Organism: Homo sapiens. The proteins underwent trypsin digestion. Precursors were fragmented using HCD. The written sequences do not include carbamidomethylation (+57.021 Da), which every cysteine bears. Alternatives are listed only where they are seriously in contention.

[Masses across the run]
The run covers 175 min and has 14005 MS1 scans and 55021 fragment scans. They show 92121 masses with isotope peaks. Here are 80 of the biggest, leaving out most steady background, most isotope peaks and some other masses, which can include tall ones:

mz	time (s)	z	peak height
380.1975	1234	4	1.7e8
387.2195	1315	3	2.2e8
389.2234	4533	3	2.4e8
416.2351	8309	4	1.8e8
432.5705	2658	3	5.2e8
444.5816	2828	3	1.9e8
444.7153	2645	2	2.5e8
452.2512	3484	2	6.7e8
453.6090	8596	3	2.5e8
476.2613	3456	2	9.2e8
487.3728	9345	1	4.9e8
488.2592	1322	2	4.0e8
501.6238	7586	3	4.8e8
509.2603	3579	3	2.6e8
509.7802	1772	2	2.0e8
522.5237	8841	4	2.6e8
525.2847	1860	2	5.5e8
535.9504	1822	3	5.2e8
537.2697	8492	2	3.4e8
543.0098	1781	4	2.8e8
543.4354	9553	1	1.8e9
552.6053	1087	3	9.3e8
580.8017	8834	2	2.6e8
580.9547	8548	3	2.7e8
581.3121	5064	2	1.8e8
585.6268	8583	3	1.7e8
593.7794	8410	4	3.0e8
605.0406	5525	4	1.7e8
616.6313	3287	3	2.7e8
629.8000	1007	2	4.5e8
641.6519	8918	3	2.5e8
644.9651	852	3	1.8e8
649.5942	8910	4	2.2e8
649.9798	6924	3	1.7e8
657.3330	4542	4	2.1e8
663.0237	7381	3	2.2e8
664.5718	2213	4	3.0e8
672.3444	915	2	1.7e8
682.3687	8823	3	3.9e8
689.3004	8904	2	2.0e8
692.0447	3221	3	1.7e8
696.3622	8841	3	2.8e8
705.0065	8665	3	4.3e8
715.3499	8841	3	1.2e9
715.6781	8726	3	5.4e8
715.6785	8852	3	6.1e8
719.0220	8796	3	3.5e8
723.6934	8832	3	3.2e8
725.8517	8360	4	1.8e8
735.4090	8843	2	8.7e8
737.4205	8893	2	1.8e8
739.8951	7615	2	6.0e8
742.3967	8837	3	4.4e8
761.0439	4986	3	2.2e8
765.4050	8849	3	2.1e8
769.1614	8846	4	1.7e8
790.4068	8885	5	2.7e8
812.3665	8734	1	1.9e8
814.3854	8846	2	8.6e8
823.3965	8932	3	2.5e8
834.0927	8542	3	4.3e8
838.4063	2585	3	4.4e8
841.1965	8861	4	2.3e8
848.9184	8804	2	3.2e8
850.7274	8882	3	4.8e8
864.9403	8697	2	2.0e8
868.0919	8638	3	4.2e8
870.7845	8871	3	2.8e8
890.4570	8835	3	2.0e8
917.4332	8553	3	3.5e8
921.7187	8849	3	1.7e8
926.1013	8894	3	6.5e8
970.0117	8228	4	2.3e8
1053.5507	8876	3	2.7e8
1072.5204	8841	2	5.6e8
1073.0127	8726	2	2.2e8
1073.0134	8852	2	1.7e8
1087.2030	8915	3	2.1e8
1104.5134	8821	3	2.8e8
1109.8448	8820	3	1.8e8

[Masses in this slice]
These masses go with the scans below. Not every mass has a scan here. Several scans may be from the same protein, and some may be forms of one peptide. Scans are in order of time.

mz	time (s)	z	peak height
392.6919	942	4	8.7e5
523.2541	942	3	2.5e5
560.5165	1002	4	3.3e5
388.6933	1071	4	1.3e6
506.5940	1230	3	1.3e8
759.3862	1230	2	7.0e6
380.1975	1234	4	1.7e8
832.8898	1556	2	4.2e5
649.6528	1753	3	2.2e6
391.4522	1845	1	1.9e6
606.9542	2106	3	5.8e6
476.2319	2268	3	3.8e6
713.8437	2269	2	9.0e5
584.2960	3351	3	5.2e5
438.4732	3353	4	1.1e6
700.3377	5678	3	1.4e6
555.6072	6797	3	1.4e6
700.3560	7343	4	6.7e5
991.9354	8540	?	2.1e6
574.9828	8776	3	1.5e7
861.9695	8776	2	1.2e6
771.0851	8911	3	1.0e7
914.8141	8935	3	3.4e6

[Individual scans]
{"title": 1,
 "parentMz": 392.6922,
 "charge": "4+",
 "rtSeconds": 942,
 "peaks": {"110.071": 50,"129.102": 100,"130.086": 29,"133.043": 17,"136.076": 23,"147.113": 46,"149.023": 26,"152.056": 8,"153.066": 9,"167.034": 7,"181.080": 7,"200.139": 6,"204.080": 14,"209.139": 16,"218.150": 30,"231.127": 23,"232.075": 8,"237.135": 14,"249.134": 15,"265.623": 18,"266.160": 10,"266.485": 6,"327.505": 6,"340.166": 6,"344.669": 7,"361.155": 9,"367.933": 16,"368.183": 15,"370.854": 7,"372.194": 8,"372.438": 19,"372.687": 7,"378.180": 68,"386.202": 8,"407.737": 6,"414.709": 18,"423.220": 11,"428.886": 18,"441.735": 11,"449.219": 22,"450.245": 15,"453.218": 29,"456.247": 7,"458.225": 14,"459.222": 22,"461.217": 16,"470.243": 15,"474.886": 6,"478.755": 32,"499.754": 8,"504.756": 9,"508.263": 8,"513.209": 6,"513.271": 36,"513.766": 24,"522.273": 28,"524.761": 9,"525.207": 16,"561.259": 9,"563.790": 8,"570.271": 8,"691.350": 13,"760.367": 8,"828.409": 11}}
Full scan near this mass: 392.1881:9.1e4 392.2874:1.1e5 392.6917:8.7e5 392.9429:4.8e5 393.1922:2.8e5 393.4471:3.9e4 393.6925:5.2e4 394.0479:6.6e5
Assigned peaks: 110.071 (imm H); 129.102 (y1-H2O); 130.086 (y1-NH3); 133.043 (imm C(cam)); 136.076 (imm Y); 147.113 (y1); 181.080 (y3-NH3^2); 200.139 (y2-H2O); 204.080 (CA-CO internal); 209.139 (HV-CO internal); 218.150 (y2); 232.075 (CA internal); 237.135 (HV internal); 249.134 (b2-NH3); 266.160 (b2); 361.155 (y3-NH3); 378.180 (y3); 441.735 (b8-NH3^2); 450.245 (b8^2); 461.217 (y4-CH4SO); 470.243 (b9-NH3^2); 478.755 (b9^2); 513.271 (b10-H2O^2); 522.273 (b10^2)
Putative IDs:
1. KHVSRAYGGSM[Oxidation]CAK (confidence 0.99)
Protein: Large ribosomal subunit protein eL34 (RPL34, P49207)

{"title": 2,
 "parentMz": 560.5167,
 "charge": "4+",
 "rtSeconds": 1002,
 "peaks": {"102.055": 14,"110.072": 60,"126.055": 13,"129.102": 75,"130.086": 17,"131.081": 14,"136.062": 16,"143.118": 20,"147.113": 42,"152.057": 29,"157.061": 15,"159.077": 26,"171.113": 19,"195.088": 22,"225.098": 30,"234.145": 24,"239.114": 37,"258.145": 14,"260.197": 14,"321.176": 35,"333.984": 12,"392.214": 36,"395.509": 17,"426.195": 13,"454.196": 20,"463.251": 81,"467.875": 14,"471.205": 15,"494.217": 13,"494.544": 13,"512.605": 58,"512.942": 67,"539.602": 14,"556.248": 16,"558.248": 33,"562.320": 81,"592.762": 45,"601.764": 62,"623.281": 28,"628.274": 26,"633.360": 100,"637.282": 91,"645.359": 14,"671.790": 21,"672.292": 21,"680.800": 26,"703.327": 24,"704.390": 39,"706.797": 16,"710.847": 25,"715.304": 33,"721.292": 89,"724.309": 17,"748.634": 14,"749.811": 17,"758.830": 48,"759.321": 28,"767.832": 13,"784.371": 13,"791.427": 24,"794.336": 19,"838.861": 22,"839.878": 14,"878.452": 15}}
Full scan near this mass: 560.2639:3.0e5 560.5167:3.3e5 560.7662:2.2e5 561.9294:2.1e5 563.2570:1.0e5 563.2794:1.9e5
Assigned peaks: 110.072 (imm H); 129.102 (y1-H2O); 130.086 (y1-NH3); 131.081 (TG-CO internal); 143.118 (AV-CO internal); 147.113 (y1); 159.077 (TG internal); 171.113 (AV internal); 225.098 (b2); 234.145 (y2); 321.176 (y3); 392.214 (y4); 454.196 (b14^3); 463.251 (y5); 558.248 (b11^2); 562.320 (y6); 592.762 (b12-H2O^2); 601.764 (b12^2); 628.274 (b13-H2O^2); 633.360 (y7); 637.282 (b13^2); 671.790 (b14-H2O^2); 672.292 (b14-NH3^2); 680.800 (b14^2); 704.390 (y8); 715.304 (b15-H2O^2); 724.309 (b15^2); 758.830 (b16-H2O^2); 759.321 (b16-NH3^2); 767.832 (b16^2); 791.427 (y9); 794.336 (b17-H2O^2); 838.861 (b18^2); 878.452 (y10)
Putative IDs:
1. HSSPM[Oxidation]GRTSTGSASSSAAVAASSK at M+1 (confidence 0.75)
2. HSSP[Oxidation]MGRTSTGSASSSAAVAASSK at M+1 (confidence 0.25)
Positional isomers that this scan does not fully resolve.
Protein: CAP-Gly domain-containing linker protein 2 (CLIP2, Q9UDT6)

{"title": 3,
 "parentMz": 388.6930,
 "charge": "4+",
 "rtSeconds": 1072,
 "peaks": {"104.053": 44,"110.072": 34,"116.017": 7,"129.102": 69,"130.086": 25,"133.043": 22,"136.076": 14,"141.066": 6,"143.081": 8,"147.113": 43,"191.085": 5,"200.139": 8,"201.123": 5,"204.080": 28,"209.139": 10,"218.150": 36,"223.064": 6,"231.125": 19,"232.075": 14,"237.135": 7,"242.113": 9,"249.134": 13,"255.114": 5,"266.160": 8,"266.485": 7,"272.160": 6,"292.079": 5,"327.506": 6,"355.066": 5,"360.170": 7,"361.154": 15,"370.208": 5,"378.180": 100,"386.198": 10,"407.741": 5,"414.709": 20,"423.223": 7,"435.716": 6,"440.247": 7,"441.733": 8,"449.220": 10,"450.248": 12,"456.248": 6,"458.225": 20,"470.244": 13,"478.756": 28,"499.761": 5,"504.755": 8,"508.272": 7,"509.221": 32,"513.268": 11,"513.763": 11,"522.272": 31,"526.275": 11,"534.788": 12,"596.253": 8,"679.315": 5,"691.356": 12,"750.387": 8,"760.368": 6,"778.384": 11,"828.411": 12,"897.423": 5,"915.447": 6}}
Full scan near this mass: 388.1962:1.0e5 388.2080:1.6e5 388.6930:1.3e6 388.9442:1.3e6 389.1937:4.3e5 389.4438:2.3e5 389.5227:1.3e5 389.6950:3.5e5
Relative to scan 1, the neutral mass is about 16.00 Da lighter. The peaks in common include that scan's b2, b8^2, b9^2, b10^2, y1, y2 and y3.
Assigned peaks: 104.053 (imm M); 110.072 (imm H); 129.102 (y1-H2O); 130.086 (y1-NH3); 133.043 (imm C(cam)); 136.076 (imm Y); 147.113 (y1); 200.139 (y2-H2O); 201.123 (y2-NH3); 204.080 (CA-CO internal); 209.139 (HV-CO internal); 218.150 (y2); 232.075 (CA internal); 237.135 (HV internal); 249.134 (b2-NH3); 255.114 (y4^2); 266.160 (b2); 292.079 (MC internal); 360.170 (y3-H2O); 361.154 (y3-NH3); 378.180 (y3); 441.733 (b8-NH3^2); 450.248 (b8^2); 470.244 (b9-NH3^2); 478.756 (b9^2); 509.221 (y4); 513.268 (b10-H2O^2); 513.763 (b10-NH3^2); 522.272 (b10^2); 596.253 (y5)
Putative IDs:
1. KHVSRAYGGSMCAK (confidence 0.99)
Protein: Large ribosomal subunit protein eL34 (RPL34, P49207)

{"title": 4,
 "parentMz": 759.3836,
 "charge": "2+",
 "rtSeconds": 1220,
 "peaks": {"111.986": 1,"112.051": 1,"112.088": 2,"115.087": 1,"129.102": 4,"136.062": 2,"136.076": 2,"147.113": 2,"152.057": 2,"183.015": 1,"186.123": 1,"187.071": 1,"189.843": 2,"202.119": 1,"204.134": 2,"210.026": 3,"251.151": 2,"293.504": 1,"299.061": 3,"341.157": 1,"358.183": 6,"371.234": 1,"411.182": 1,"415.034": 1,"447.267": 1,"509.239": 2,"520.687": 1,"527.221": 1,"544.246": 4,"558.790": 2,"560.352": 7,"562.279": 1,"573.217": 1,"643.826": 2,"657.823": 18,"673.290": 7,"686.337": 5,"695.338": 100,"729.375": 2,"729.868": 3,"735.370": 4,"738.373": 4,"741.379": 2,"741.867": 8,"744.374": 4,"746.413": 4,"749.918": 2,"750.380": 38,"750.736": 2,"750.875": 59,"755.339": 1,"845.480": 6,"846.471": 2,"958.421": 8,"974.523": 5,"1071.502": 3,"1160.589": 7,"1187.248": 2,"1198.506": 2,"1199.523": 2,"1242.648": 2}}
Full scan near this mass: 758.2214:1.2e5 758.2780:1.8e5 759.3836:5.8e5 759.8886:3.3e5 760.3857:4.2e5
Assigned peaks: 112.088 (imm R-NH3); 129.102 (y1-H2O); 147.113 (y1); 186.123 (y2-H2O); 187.071 (GE internal); 204.134 (y2); 341.157 (b4-NH3); 358.183 (b4); 447.267 (y4); 527.221 (b6-NH3); 544.246 (b6); 560.352 (y5); 657.823 (b13^2); 673.290 (b7); 686.337 (b14^2); 746.413 (y7); 750.380 (precursor-H2O^2); 750.875 (precursor-NH3^2); 755.339 (b8-NH3); 845.480 (y8); 958.421 (b10); 974.523 (y9); 1071.502 (b11); 1160.589 (y11)
Putative IDs:
1. GGSRGEEVGELSRGK (confidence 0.99)
Protein: 2',3'-cyclic-nucleotide 3'-phosphodiesterase (CNP, P09543)

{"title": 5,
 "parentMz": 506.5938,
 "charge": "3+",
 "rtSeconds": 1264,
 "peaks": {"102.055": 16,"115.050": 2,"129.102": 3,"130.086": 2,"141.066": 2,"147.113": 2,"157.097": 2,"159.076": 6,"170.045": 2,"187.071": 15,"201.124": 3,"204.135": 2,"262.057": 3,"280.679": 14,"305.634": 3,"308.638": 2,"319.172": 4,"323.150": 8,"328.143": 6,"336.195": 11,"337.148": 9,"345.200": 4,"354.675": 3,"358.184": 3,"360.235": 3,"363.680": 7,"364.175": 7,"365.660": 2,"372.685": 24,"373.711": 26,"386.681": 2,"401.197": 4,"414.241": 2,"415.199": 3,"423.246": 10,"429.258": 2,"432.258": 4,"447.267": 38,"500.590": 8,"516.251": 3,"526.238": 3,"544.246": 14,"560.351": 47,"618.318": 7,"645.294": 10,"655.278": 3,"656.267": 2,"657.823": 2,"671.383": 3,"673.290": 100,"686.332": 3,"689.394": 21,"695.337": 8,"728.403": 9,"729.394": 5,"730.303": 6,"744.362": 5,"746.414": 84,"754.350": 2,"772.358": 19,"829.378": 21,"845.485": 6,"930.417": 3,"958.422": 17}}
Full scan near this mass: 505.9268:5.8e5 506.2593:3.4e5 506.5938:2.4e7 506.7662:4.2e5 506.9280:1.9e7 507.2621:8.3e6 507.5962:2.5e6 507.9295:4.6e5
The same neutral mass as scan 4, at another charge. Recurring here: scan 4's b13^2, b14^2, y1, y2, y4, y5, y7 and y8.
Assigned peaks: 102.055 (imm E); 115.050 (b2); 129.102 (y1-H2O); 130.086 (y1-NH3); 147.113 (y1); 157.097 (VG internal); 159.076 (GE-CO internal); 187.071 (GE internal); 201.124 (LS internal); 204.135 (y2); 280.679 (y5^2); 328.143 (b7-H2O^2); 336.195 (y6-H2O^2); 337.148 (b7^2); 345.200 (y6^2); 358.184 (b4); 360.235 (y3); 373.711 (y7^2); 386.681 (b8^2); 414.241 (y8-H2O^2); 423.246 (y8^2); 429.258 (y4-H2O); 447.267 (y4); 500.590 (precursor-H2O^3); 516.251 (a6); 526.238 (b6-H2O); 544.246 (b6); 560.351 (y5); 645.294 (a7); 655.278 (b7-H2O); 656.267 (b7-NH3); 657.823 (b13^2); 671.383 (y6-H2O); 673.290 (b7); 686.332 (b14^2); 689.394 (y6); 728.403 (y7-H2O); 729.394 (y7-NH3); 744.362 (a8); 746.414 (y7); 754.350 (b8-H2O); 772.358 (b8); 829.378 (b9); 845.485 (y8); 958.422 (b10)
Putative IDs:
1. GGSRGEEVGELSRGK (confidence 0.99)
Protein: 2',3'-cyclic-nucleotide 3'-phosphodiesterase (CNP, P09543)

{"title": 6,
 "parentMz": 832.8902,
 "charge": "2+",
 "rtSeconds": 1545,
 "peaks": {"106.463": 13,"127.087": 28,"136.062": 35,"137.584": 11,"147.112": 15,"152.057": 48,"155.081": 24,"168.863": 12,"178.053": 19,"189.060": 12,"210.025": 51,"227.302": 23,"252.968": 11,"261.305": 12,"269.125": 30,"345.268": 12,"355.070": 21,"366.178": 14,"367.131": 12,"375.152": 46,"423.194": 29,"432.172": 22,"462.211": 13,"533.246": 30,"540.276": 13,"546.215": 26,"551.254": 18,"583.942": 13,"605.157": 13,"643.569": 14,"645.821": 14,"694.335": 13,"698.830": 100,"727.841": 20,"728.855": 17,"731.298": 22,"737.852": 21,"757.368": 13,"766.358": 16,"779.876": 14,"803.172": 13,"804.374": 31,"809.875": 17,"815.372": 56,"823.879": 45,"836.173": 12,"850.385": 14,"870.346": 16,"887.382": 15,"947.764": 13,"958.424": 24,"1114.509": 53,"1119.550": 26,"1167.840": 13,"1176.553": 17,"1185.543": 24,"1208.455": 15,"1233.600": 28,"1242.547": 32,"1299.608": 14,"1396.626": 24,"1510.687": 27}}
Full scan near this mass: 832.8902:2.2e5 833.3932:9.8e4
Assigned peaks: 127.087 (a2); 155.081 (b2); 269.125 (b4); 366.178 (b5); 375.152 (y4); 423.194 (b6); 432.172 (y5); 462.211 (b7-H2O); 533.246 (b8-H2O); 546.215 (y7); 551.254 (b8); 645.821 (b18^2); 694.335 (b19^2); 698.830 (y18^2); 728.855 (b20-H2O^2); 731.298 (y10); 737.852 (b20^2); 757.368 (b21-H2O^2); 766.358 (b21^2); 804.374 (y21^2); 823.879 (precursor-H2O^2); 870.346 (y11-NH3); 887.382 (y11); 958.424 (y12); 1114.509 (y14); 1119.550 (b15); 1185.543 (y15); 1233.600 (b17); 1299.608 (y17); 1396.626 (y18); 1510.687 (y20)
Putative IDs:
1. GPGGPGGAGVARGGAGGGPSGD (confidence 0.99)
Protein: Neurogranin (NRGN, Q92686)

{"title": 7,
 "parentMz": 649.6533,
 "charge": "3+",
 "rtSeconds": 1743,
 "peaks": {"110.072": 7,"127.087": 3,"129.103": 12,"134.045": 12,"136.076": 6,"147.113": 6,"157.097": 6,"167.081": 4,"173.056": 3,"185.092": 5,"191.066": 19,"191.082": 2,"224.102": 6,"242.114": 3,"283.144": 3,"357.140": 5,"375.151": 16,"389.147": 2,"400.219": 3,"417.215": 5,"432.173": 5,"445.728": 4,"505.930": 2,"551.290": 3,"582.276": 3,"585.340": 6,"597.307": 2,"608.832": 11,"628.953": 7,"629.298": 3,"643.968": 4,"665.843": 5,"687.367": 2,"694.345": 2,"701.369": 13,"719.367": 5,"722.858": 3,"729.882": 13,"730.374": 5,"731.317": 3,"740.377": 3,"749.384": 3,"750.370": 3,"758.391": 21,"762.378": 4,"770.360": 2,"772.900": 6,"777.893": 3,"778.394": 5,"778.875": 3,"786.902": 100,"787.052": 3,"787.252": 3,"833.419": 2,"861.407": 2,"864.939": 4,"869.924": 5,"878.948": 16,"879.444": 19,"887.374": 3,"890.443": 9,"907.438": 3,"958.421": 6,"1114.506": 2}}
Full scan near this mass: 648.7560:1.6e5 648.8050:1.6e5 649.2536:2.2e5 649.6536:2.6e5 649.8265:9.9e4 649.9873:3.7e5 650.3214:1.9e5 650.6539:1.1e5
Compared with scan 6, the neutral mass is about 282.17 Da heavier. The peaks in common include scan 6's y4, y5, y12 and y14. Moved by the same mass, divided by the ion's charge: scan 6's b4 to 551.290 (b7 here), b8 to 833.419 (b11 here), b18^2 to 786.902 (b21^2 here), b20^2 to 878.948 (b23^2 here).
Assigned peaks: 129.103 (GV-CO internal); 134.045 (y1); 157.097 (GV internal); 167.081 (PS-H2O internal); 173.056 (y2-H2O); 185.092 (PS internal); 191.066 (y2); 224.102 (GPS-H2O internal); 242.114 (GPS internal); 357.140 (y4-H2O); 375.151 (y4); 417.215 (b11^2); 432.173 (y5); 445.728 (b12^2); 551.290 (b7); 608.832 (b15^2); 643.968 (precursor-NH3^3); 665.843 (b17^2); 687.367 (b9-H2O); 701.369 (b18^2); 729.882 (b19^2); 749.384 (b20-H2O^2); 758.391 (b20^2); 762.378 (b10); 777.893 (b21-H2O^2); 778.394 (b21-NH3^2); 786.902 (b21^2); 833.419 (b11); 869.924 (b23-H2O^2); 878.948 (b23^2); 879.444 (b23^2 isotope); 890.443 (b12); 958.421 (y12); 1114.506 (y14)
Putative IDs:
1. KGPGPGGPGGAGVARGGAGGGPSGD (confidence 0.99)
Protein: Neurogranin (NRGN, Q92686)

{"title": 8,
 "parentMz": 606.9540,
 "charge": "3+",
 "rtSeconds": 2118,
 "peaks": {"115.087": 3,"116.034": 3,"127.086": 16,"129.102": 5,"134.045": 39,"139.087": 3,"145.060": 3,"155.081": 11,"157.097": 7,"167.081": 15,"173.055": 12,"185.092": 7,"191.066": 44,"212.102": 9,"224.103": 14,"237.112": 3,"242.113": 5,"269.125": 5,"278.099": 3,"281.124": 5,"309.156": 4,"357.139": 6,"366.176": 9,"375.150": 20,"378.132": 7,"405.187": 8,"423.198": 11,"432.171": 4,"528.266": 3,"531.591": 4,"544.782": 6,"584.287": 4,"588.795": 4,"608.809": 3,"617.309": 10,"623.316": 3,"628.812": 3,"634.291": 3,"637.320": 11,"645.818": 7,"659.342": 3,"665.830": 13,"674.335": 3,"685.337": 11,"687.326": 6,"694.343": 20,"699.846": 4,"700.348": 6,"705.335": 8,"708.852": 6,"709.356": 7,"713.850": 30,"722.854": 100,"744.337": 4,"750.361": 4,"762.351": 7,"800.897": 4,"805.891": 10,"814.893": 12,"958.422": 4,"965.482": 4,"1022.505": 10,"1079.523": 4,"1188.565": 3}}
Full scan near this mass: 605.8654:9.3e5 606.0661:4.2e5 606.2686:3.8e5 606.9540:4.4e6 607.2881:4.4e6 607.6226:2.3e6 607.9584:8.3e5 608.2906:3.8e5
Relative to scan 7, this peptide measures about 128.10 Da lighter. Shared peaks include scan 7's y1, y2, y4, y5 and y12. Moved by the same mass, divided by the ion's charge: that scan's b7 to 423.198 (b6 here), b10 to 634.291 (b9 here), b11 to 705.335 (b10 here), b12 to 762.351 (b11 here), b15^2 to 544.782 (b14^2 here).
Assigned peaks: 116.034 (y1-H2O); 127.086 (a2); 129.102 (GV-CO internal); 134.045 (y1); 145.060 (SG internal); 155.081 (b2); 157.097 (GV internal); 167.081 (PS-H2O internal); 173.055 (y2-H2O); 185.092 (PS internal); 191.066 (y2); 212.102 (b3); 224.103 (GPS-H2O internal); 242.113 (GPS internal); 269.125 (GPGG internal); 278.099 (y3); 309.156 (b4); 357.139 (y4-H2O); 366.176 (b5); 375.150 (y4); 405.187 (b6-H2O); 423.198 (b6); 432.171 (y5); 544.782 (b14^2); 628.812 (b17-NH3^2); 634.291 (b9); 637.320 (b17^2); 665.830 (b18^2); 685.337 (b19-H2O^2); 687.326 (b10-H2O); 694.343 (b19^2); 705.335 (b10); 713.850 (b20-H2O^2); 722.854 (b20^2); 744.337 (b11-H2O); 762.351 (b11); 805.891 (b22-H2O^2); 814.893 (b22^2); 958.422 (y12)
Putative IDs:
1. GPGPGGPGGAGVARGGAGGGPSGD (confidence 0.99)
Protein: Neurogranin (NRGN, Q92686)

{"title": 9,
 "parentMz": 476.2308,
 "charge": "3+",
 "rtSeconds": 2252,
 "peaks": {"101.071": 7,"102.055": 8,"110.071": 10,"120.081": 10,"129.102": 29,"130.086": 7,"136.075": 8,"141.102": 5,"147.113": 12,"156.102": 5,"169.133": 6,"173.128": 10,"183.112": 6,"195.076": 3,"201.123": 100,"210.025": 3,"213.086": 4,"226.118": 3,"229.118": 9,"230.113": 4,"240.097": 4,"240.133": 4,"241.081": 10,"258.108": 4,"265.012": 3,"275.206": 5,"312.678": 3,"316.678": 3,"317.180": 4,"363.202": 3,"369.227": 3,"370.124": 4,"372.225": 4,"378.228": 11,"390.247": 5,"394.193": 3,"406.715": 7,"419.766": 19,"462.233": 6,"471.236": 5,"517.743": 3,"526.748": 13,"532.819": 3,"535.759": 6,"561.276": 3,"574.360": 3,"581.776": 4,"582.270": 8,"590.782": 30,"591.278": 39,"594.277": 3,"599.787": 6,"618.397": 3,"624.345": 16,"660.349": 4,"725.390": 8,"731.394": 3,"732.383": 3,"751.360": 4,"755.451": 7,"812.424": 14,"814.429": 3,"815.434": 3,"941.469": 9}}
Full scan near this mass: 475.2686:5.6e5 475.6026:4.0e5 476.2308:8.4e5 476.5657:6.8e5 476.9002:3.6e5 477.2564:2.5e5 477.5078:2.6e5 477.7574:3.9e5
Assigned peaks: 101.071 (imm Q); 102.055 (imm E); 120.081 (imm F); 129.102 (y1-H2O); 130.086 (y1-NH3); 147.113 (y1); 201.123 (a2); 229.118 (b2); 230.113 (QE-CO internal); 240.097 (QE-H2O internal); 258.108 (QE internal); 312.678 (y5^2); 363.202 (y6^2); 390.247 (y3); 406.715 (y7^2); 462.233 (y8-H2O^2); 471.236 (y8^2); 526.748 (y9-H2O^2); 535.759 (y9^2); 590.782 (y10-H2O^2); 591.278 (y10-NH3^2); 599.787 (y10^2); 624.345 (y5); 725.390 (y6); 812.424 (y7); 941.469 (y8)
Putative IDs:
1. DIQEESTFSSRK (confidence 0.99)
Protein: Leucine-rich PPR motif-containing protein, mitochondrial (LRPPRC, P42704)

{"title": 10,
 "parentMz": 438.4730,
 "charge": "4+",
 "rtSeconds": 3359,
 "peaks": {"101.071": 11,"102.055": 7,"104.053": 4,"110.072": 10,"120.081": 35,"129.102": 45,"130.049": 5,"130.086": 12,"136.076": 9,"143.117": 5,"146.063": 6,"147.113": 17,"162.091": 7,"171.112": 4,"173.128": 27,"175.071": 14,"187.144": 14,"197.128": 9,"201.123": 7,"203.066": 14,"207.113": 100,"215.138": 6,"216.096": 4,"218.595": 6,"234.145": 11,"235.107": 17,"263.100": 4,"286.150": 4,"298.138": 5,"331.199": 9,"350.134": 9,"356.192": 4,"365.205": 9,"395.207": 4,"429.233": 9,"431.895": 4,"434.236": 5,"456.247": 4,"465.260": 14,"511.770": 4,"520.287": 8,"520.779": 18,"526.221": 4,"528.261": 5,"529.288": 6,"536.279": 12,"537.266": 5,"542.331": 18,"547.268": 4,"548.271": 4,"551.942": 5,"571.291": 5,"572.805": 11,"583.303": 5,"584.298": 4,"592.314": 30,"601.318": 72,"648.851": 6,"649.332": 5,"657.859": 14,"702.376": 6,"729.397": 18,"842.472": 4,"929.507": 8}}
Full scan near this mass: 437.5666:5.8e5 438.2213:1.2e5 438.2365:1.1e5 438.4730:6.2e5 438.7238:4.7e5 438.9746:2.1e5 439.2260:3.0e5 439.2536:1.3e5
Assigned peaks: 101.071 (imm Q); 110.072 (imm H); 120.081 (imm F); 129.102 (y1-H2O); 130.086 (y1-NH3); 143.117 (LG-CO internal); 147.113 (y1); 171.112 (LG internal); 173.128 (SL-CO internal); 175.071 (DS-CO internal); 201.123 (SL internal); 203.066 (DS internal); 207.113 (a2); 216.096 (SQ internal); 234.145 (y2); 235.107 (b2); 263.100 (FD internal); 350.134 (b3); 356.192 (y6-H2O^2); 365.205 (y6^2); 465.260 (y8^2); 520.287 (y9-H2O^2); 520.779 (y9-NH3^2); 529.288 (y9^2); 572.805 (y10^2); 584.298 (precursor^3); 592.314 (y11-H2O^2); 601.318 (y11^2); 648.851 (y12-H2O^2); 657.859 (y12^2); 729.397 (y6); 842.472 (y7); 929.507 (y8)
Putative IDs:
1. SFDSLGSQSLHTRTSK (confidence 0.99)
Protein: Rho guanine nucleotide exchange factor 7 (ARHGEF7, Q14155)

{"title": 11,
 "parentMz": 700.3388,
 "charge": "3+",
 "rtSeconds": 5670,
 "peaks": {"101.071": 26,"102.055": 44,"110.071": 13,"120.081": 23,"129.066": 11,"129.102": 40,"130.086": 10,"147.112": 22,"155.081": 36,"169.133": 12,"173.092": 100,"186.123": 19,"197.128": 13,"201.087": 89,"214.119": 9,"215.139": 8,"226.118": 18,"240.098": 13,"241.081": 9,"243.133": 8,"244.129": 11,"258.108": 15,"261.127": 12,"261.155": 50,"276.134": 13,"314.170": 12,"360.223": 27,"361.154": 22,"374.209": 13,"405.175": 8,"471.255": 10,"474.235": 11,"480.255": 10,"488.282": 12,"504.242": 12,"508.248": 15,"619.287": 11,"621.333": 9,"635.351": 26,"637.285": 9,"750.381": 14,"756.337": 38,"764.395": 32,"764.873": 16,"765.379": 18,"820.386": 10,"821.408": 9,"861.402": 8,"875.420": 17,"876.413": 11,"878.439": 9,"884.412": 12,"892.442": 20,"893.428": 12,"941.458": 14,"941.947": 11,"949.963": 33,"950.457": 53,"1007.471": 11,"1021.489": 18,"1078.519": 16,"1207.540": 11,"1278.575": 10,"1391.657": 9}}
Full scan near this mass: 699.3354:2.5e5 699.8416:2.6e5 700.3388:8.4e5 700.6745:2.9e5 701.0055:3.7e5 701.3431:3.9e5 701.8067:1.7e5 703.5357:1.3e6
Assigned peaks: 101.071 (imm Q); 102.055 (imm E); 110.071 (imm H); 120.081 (imm F); 129.102 (y1-H2O); 130.086 (y1-NH3); 147.112 (y1); 173.092 (a2); 186.123 (VN-CO internal); 201.087 (b2); 214.119 (VN internal); 215.139 (EL-CO internal); 240.098 (EQ-H2O internal); 243.133 (EL internal); 244.129 (y2-NH3); 258.108 (EQ internal); 261.155 (y2); 276.134 (FQ internal); 314.170 (b3); 360.223 (y3); 405.175 (QEF internal); 471.255 (y4-NH3); 488.282 (y4); 504.242 (EFQV internal); 508.248 (LEQH internal); 635.351 (y5); 764.395 (y6); 764.873 (y12^2); 765.379 (y12^2 isotope); 820.386 (y13-NH3^2); 821.408 (b7); 861.402 (b14-H2O^2); 875.420 (y7-NH3); 884.412 (y14-H2O^2); 892.442 (y7); 893.428 (y14^2); 941.458 (y15-NH3^2); 949.963 (y15^2); 950.457 (b8); 1021.489 (y8); 1078.519 (b9); 1207.540 (b10); 1278.575 (y10); 1391.657 (y11)
Putative IDs:
1. AELEQHLEQEQEFQVNK (confidence 0.99)
Protein: Coiled-coil domain-containing protein 6 (CCDC6, Q16204)

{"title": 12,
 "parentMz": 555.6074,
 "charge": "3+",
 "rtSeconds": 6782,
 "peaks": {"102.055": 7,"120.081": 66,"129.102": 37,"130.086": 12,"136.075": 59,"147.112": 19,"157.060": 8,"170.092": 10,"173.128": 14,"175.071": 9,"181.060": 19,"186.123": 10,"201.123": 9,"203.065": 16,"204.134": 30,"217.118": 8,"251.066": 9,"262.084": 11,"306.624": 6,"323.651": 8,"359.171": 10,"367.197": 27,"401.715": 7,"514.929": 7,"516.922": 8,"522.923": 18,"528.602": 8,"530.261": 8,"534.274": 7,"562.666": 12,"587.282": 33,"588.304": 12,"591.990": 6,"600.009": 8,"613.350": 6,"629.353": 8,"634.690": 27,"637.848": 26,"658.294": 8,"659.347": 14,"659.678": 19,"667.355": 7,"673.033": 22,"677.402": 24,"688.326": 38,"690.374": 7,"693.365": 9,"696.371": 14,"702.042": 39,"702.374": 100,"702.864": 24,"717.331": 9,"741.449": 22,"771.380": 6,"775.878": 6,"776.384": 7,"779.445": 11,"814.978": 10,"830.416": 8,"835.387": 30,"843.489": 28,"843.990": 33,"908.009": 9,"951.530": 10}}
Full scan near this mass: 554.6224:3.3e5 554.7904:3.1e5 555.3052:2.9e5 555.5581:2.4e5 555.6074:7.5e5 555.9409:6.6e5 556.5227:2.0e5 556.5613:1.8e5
Assigned peaks: 102.055 (imm E); 120.081 (imm F); 129.102 (y1-H2O); 130.086 (y1-NH3); 136.075 (imm Y); 147.112 (y1); 186.123 (y2-H2O); 204.134 (y2); 262.084 (b2); 323.651 (b5^2); 359.171 (b6^2); 367.197 (y3); 530.261 (y4); 534.274 (precursor-CH4SO^3); 587.282 (y5); 588.304 (y10^2); 637.848 (y11^2); 688.326 (y6); 693.365 (y12-H2O^2); 702.374 (y12^2); 717.331 (b6); 775.878 (y13^2); 776.384 (y13^2 isotope); 830.416 (b7); 835.387 (y7)
Putative IDs:
1. NM[Oxidation]EVRAIFTGYYGK (confidence 0.99)
Protein: 2',3'-cyclic-nucleotide 3'-phosphodiesterase (CNP, P09543)

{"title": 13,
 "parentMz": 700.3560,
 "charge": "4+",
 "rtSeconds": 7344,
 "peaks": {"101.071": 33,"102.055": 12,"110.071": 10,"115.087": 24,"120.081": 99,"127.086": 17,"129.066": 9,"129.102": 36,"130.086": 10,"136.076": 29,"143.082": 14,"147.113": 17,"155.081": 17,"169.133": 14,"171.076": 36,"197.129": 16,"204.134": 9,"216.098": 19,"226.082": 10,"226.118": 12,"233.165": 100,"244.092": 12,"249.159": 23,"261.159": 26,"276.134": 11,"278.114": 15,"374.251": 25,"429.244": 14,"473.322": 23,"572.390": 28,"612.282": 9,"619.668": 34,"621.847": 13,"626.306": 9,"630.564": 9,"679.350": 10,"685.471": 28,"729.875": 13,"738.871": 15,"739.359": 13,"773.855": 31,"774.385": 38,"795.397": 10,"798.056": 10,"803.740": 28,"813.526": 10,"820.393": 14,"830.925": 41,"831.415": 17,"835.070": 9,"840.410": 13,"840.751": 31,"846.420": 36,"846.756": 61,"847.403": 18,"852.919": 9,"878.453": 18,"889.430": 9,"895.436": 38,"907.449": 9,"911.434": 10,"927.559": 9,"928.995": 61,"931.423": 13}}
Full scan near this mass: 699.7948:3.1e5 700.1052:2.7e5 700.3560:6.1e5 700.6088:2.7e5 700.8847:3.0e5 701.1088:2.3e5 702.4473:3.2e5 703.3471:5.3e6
Assigned peaks: 101.071 (imm Q); 120.081 (imm F); 129.102 (y1-H2O); 130.086 (y1-NH3); 136.076 (imm Y); 147.113 (y1); 233.165 (a2); 261.159 (b2); 374.251 (y3); 473.322 (y4); 572.390 (y5); 621.847 (y11^2); 679.350 (y12^2); 685.471 (y6); 729.875 (y13^2); 795.397 (y14^2); 803.740 (y21^3); 813.526 (y7); 846.420 (y22^3); 846.756 (y22^3 isotope); 852.919 (y15^2); 895.436 (y23^3); 927.559 (y8)
Putative IDs:
1. LFQGQYRSLDMTDNSNNQLVVRAK at M+1 (confidence 0.98)
Protein: Rho guanine nucleotide exchange factor 7 (ARHGEF7, Q14155)

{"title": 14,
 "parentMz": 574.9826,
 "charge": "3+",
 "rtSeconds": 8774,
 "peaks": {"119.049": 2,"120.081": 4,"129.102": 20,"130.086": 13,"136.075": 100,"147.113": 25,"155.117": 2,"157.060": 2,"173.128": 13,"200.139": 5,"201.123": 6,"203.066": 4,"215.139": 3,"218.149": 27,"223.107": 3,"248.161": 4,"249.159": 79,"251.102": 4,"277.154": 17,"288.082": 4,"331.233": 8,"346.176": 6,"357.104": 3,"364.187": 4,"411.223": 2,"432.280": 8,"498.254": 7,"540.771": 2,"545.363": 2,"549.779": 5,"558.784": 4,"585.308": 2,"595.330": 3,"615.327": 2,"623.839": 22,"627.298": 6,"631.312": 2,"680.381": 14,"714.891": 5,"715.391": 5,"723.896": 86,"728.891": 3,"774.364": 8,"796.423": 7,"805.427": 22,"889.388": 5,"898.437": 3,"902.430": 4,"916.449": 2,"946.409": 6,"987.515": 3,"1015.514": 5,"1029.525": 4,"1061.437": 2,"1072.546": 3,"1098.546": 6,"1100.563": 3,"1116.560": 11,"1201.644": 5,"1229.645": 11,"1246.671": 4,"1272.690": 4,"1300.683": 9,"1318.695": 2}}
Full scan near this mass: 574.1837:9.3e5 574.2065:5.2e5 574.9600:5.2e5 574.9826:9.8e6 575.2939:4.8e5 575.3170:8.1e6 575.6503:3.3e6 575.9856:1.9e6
Assigned peaks: 129.102 (y1-H2O); 130.086 (y1-NH3); 136.075 (imm Y); 147.113 (y1); 200.139 (y2-H2O); 201.123 (y2-NH3); 215.139 (LT internal); 218.149 (y2); 223.107 (YS-CO internal); 249.159 (a2); 251.102 (YS internal); 277.154 (b2); 331.233 (y3); 346.176 (b3-H2O); 364.187 (b3); 432.280 (y4); 545.363 (y5); 595.330 (y10^2); 615.327 (y11-NH3^2); 623.839 (y11^2); 631.312 (b6-NH3); 680.381 (y12^2); 714.891 (y13-H2O^2); 715.391 (y13-H2O^2 isotope); 723.896 (y13^2); 796.423 (y14-H2O^2); 805.427 (y14^2); 1029.525 (b9-H2O); 1229.645 (y11-NH3); 1246.671 (y11)
Putative IDs:
1. LYSLGNGRWMLTLAK (confidence 0.99)
Protein: 2',3'-cyclic-nucleotide 3'-phosphodiesterase (CNP, P09543)

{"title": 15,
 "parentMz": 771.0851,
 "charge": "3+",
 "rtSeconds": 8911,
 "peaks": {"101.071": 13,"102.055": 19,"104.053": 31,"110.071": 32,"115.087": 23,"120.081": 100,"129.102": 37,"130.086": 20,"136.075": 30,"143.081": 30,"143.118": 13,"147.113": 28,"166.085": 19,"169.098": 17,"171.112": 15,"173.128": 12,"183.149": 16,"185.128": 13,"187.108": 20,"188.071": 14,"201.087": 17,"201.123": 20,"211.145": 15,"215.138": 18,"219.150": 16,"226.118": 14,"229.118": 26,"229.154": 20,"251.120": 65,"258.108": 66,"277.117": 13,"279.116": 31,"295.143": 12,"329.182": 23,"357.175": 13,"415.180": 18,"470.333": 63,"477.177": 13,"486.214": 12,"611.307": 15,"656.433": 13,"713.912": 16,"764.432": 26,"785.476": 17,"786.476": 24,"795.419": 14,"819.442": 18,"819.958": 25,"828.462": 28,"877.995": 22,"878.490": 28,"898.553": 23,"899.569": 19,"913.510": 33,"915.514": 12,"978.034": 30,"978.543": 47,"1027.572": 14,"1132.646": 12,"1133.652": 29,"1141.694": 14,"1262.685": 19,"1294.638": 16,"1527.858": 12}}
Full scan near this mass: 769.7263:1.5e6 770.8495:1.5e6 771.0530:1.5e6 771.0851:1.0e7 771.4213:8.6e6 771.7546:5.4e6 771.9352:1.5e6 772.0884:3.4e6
Assigned peaks: 101.071 (imm Q); 102.055 (imm E); 115.087 (a2); 129.102 (y1-H2O); 130.086 (y1-NH3); 143.081 (b2); 147.113 (y1); 258.108 (b3); 357.175 (b4); 415.180 (ADVE internal); 486.214 (b5); 713.912 (y12^2); 764.432 (y13^2); 786.476 (y6); 819.442 (y14-H2O^2); 819.958 (y14-NH3^2); 828.462 (y14^2); 877.995 (y15^2); 878.490 (y15^2 isotope); 913.510 (y16^2); 915.514 (y7); 978.034 (y17^2); 978.543 (y17^2 isotope); 1027.572 (y18^2); 1141.694 (y9); 1527.858 (y13)
Putative IDs:
1. AADVEAVQTGLDLLEILRQEK (confidence 0.99)
Protein: 2',3'-cyclic-nucleotide 3'-phosphodiesterase (CNP, P09543)

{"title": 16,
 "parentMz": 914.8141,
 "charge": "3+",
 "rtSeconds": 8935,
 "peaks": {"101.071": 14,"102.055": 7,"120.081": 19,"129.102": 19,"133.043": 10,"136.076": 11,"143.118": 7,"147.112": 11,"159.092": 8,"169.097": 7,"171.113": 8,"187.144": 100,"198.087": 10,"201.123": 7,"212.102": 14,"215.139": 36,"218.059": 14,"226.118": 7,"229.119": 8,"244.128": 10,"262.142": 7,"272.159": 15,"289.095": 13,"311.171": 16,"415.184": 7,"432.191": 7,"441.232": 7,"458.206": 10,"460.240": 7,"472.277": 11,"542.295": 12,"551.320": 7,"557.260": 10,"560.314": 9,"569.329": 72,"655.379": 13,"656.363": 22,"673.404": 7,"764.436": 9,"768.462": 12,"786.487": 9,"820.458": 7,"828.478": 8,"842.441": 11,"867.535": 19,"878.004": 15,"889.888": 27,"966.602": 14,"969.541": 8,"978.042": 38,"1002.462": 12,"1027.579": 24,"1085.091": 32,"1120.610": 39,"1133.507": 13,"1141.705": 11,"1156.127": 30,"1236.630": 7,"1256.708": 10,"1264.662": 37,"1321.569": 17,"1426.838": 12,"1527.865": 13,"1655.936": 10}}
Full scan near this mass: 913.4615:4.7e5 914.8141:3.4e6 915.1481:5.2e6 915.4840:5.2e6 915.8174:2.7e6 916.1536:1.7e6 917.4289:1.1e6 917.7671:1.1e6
Against scan 15, this peptide measures about 431.19 Da heavier. The peaks in common include scan 15's y6, y9, y13, y13^2, y14^2, y15^2, y17^2 and y18^2.
Assigned peaks: 101.071 (imm Q); 102.055 (imm E); 129.102 (y1-H2O); 133.043 (imm C(cam)); 143.118 (LG-CO internal); 147.112 (y1); 171.113 (LG internal); 187.144 (a2); 201.123 (VE-CO internal); 215.139 (b2); 218.059 (GC internal); 229.119 (VE internal); 272.159 (b3); 289.095 (GCA internal); 415.184 (ADVE internal); 432.191 (b4); 542.295 (y4-H2O); 560.314 (y4); 655.379 (y5-H2O); 656.363 (y5-NH3); 673.404 (y5); 764.436 (y13^2); 768.462 (y6-H2O); 786.487 (y6); 828.478 (y14^2); 878.004 (y15^2); 969.541 (y17-NH3^2); 978.042 (y17^2); 1027.579 (y18^2); 1085.091 (y19^2); 1120.610 (y20^2); 1141.705 (y9); 1156.127 (y21^2); 1256.708 (y10); 1264.662 (y23^2); 1426.838 (y12); 1527.865 (y13); 1655.936 (y14)
Putative IDs:
1. TLGCAADVEAVQTGLDLLEILRQEK (confidence 0.99)
Protein: 2',3'-cyclic-nucleotide 3'-phosphodiesterase (CNP, P09543)

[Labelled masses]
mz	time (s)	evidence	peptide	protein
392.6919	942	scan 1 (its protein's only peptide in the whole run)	KHVSRAYGGSM[Oxidation]CAK	RPL34 (rests on one peptide)
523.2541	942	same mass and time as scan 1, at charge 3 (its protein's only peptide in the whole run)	KHVSRAYGGSM[Oxidation]CAK	RPL34 (rests on one peptide)
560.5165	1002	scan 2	HSSPM[Oxidation]GRTSTGSASSSAAVAASSK at M+1 (site uncertain)	CLIP2
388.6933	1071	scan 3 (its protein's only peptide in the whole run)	KHVSRAYGGSMCAK	RPL34 (rests on one peptide)
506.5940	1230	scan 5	GGSRGEEVGELSRGK	CNP
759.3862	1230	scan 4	GGSRGEEVGELSRGK	CNP
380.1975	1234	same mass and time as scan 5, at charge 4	GGSRGEEVGELSRGK	CNP
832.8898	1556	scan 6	GPGGPGGAGVARGGAGGGPSGD	NRGN
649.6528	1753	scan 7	KGPGPGGPGGAGVARGGAGGGPSGD	NRGN
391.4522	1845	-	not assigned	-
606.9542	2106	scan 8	GPGPGGPGGAGVARGGAGGGPSGD	NRGN
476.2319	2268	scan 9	DIQEESTFSSRK	LRPPRC
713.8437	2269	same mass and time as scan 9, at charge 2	DIQEESTFSSRK	LRPPRC
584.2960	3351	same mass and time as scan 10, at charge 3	SFDSLGSQSLHTRTSK	ARHGEF7
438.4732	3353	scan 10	SFDSLGSQSLHTRTSK	ARHGEF7
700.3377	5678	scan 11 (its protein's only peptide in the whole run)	AELEQHLEQEQEFQVNK	CCDC6 (rests on one peptide)
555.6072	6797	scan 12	NM[Oxidation]EVRAIFTGYYGK	CNP
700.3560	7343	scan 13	LFQGQYRSLDMTDNSNNQLVVRAK at M+1	ARHGEF7
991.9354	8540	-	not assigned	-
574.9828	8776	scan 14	LYSLGNGRWMLTLAK	CNP
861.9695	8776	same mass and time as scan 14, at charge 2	LYSLGNGRWMLTLAK	CNP
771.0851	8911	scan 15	AADVEAVQTGLDLLEILRQEK	CNP
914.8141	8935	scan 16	TLGCAADVEAVQTGLDLLEILRQEK	CNP

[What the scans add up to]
- Scans 4, 5, 12, 14, 15 and 16: 5 peptides of 2',3'-cyclic-nucleotide 3'-phosphodiesterase (CNP, P09543). These scans cover residues 332-400 of its 421 residues.
- Scans 6, 7 and 8: 3 peptides of Neurogranin (NRGN, Q92686). These scans cover residues 54-78 of its 78 residues.
- Scans 10 and 13: 2 peptides of Rho guanine nucleotide exchange factor 7 (ARHGEF7, Q14155). These scans cover residues 153-192 of its 803 residues.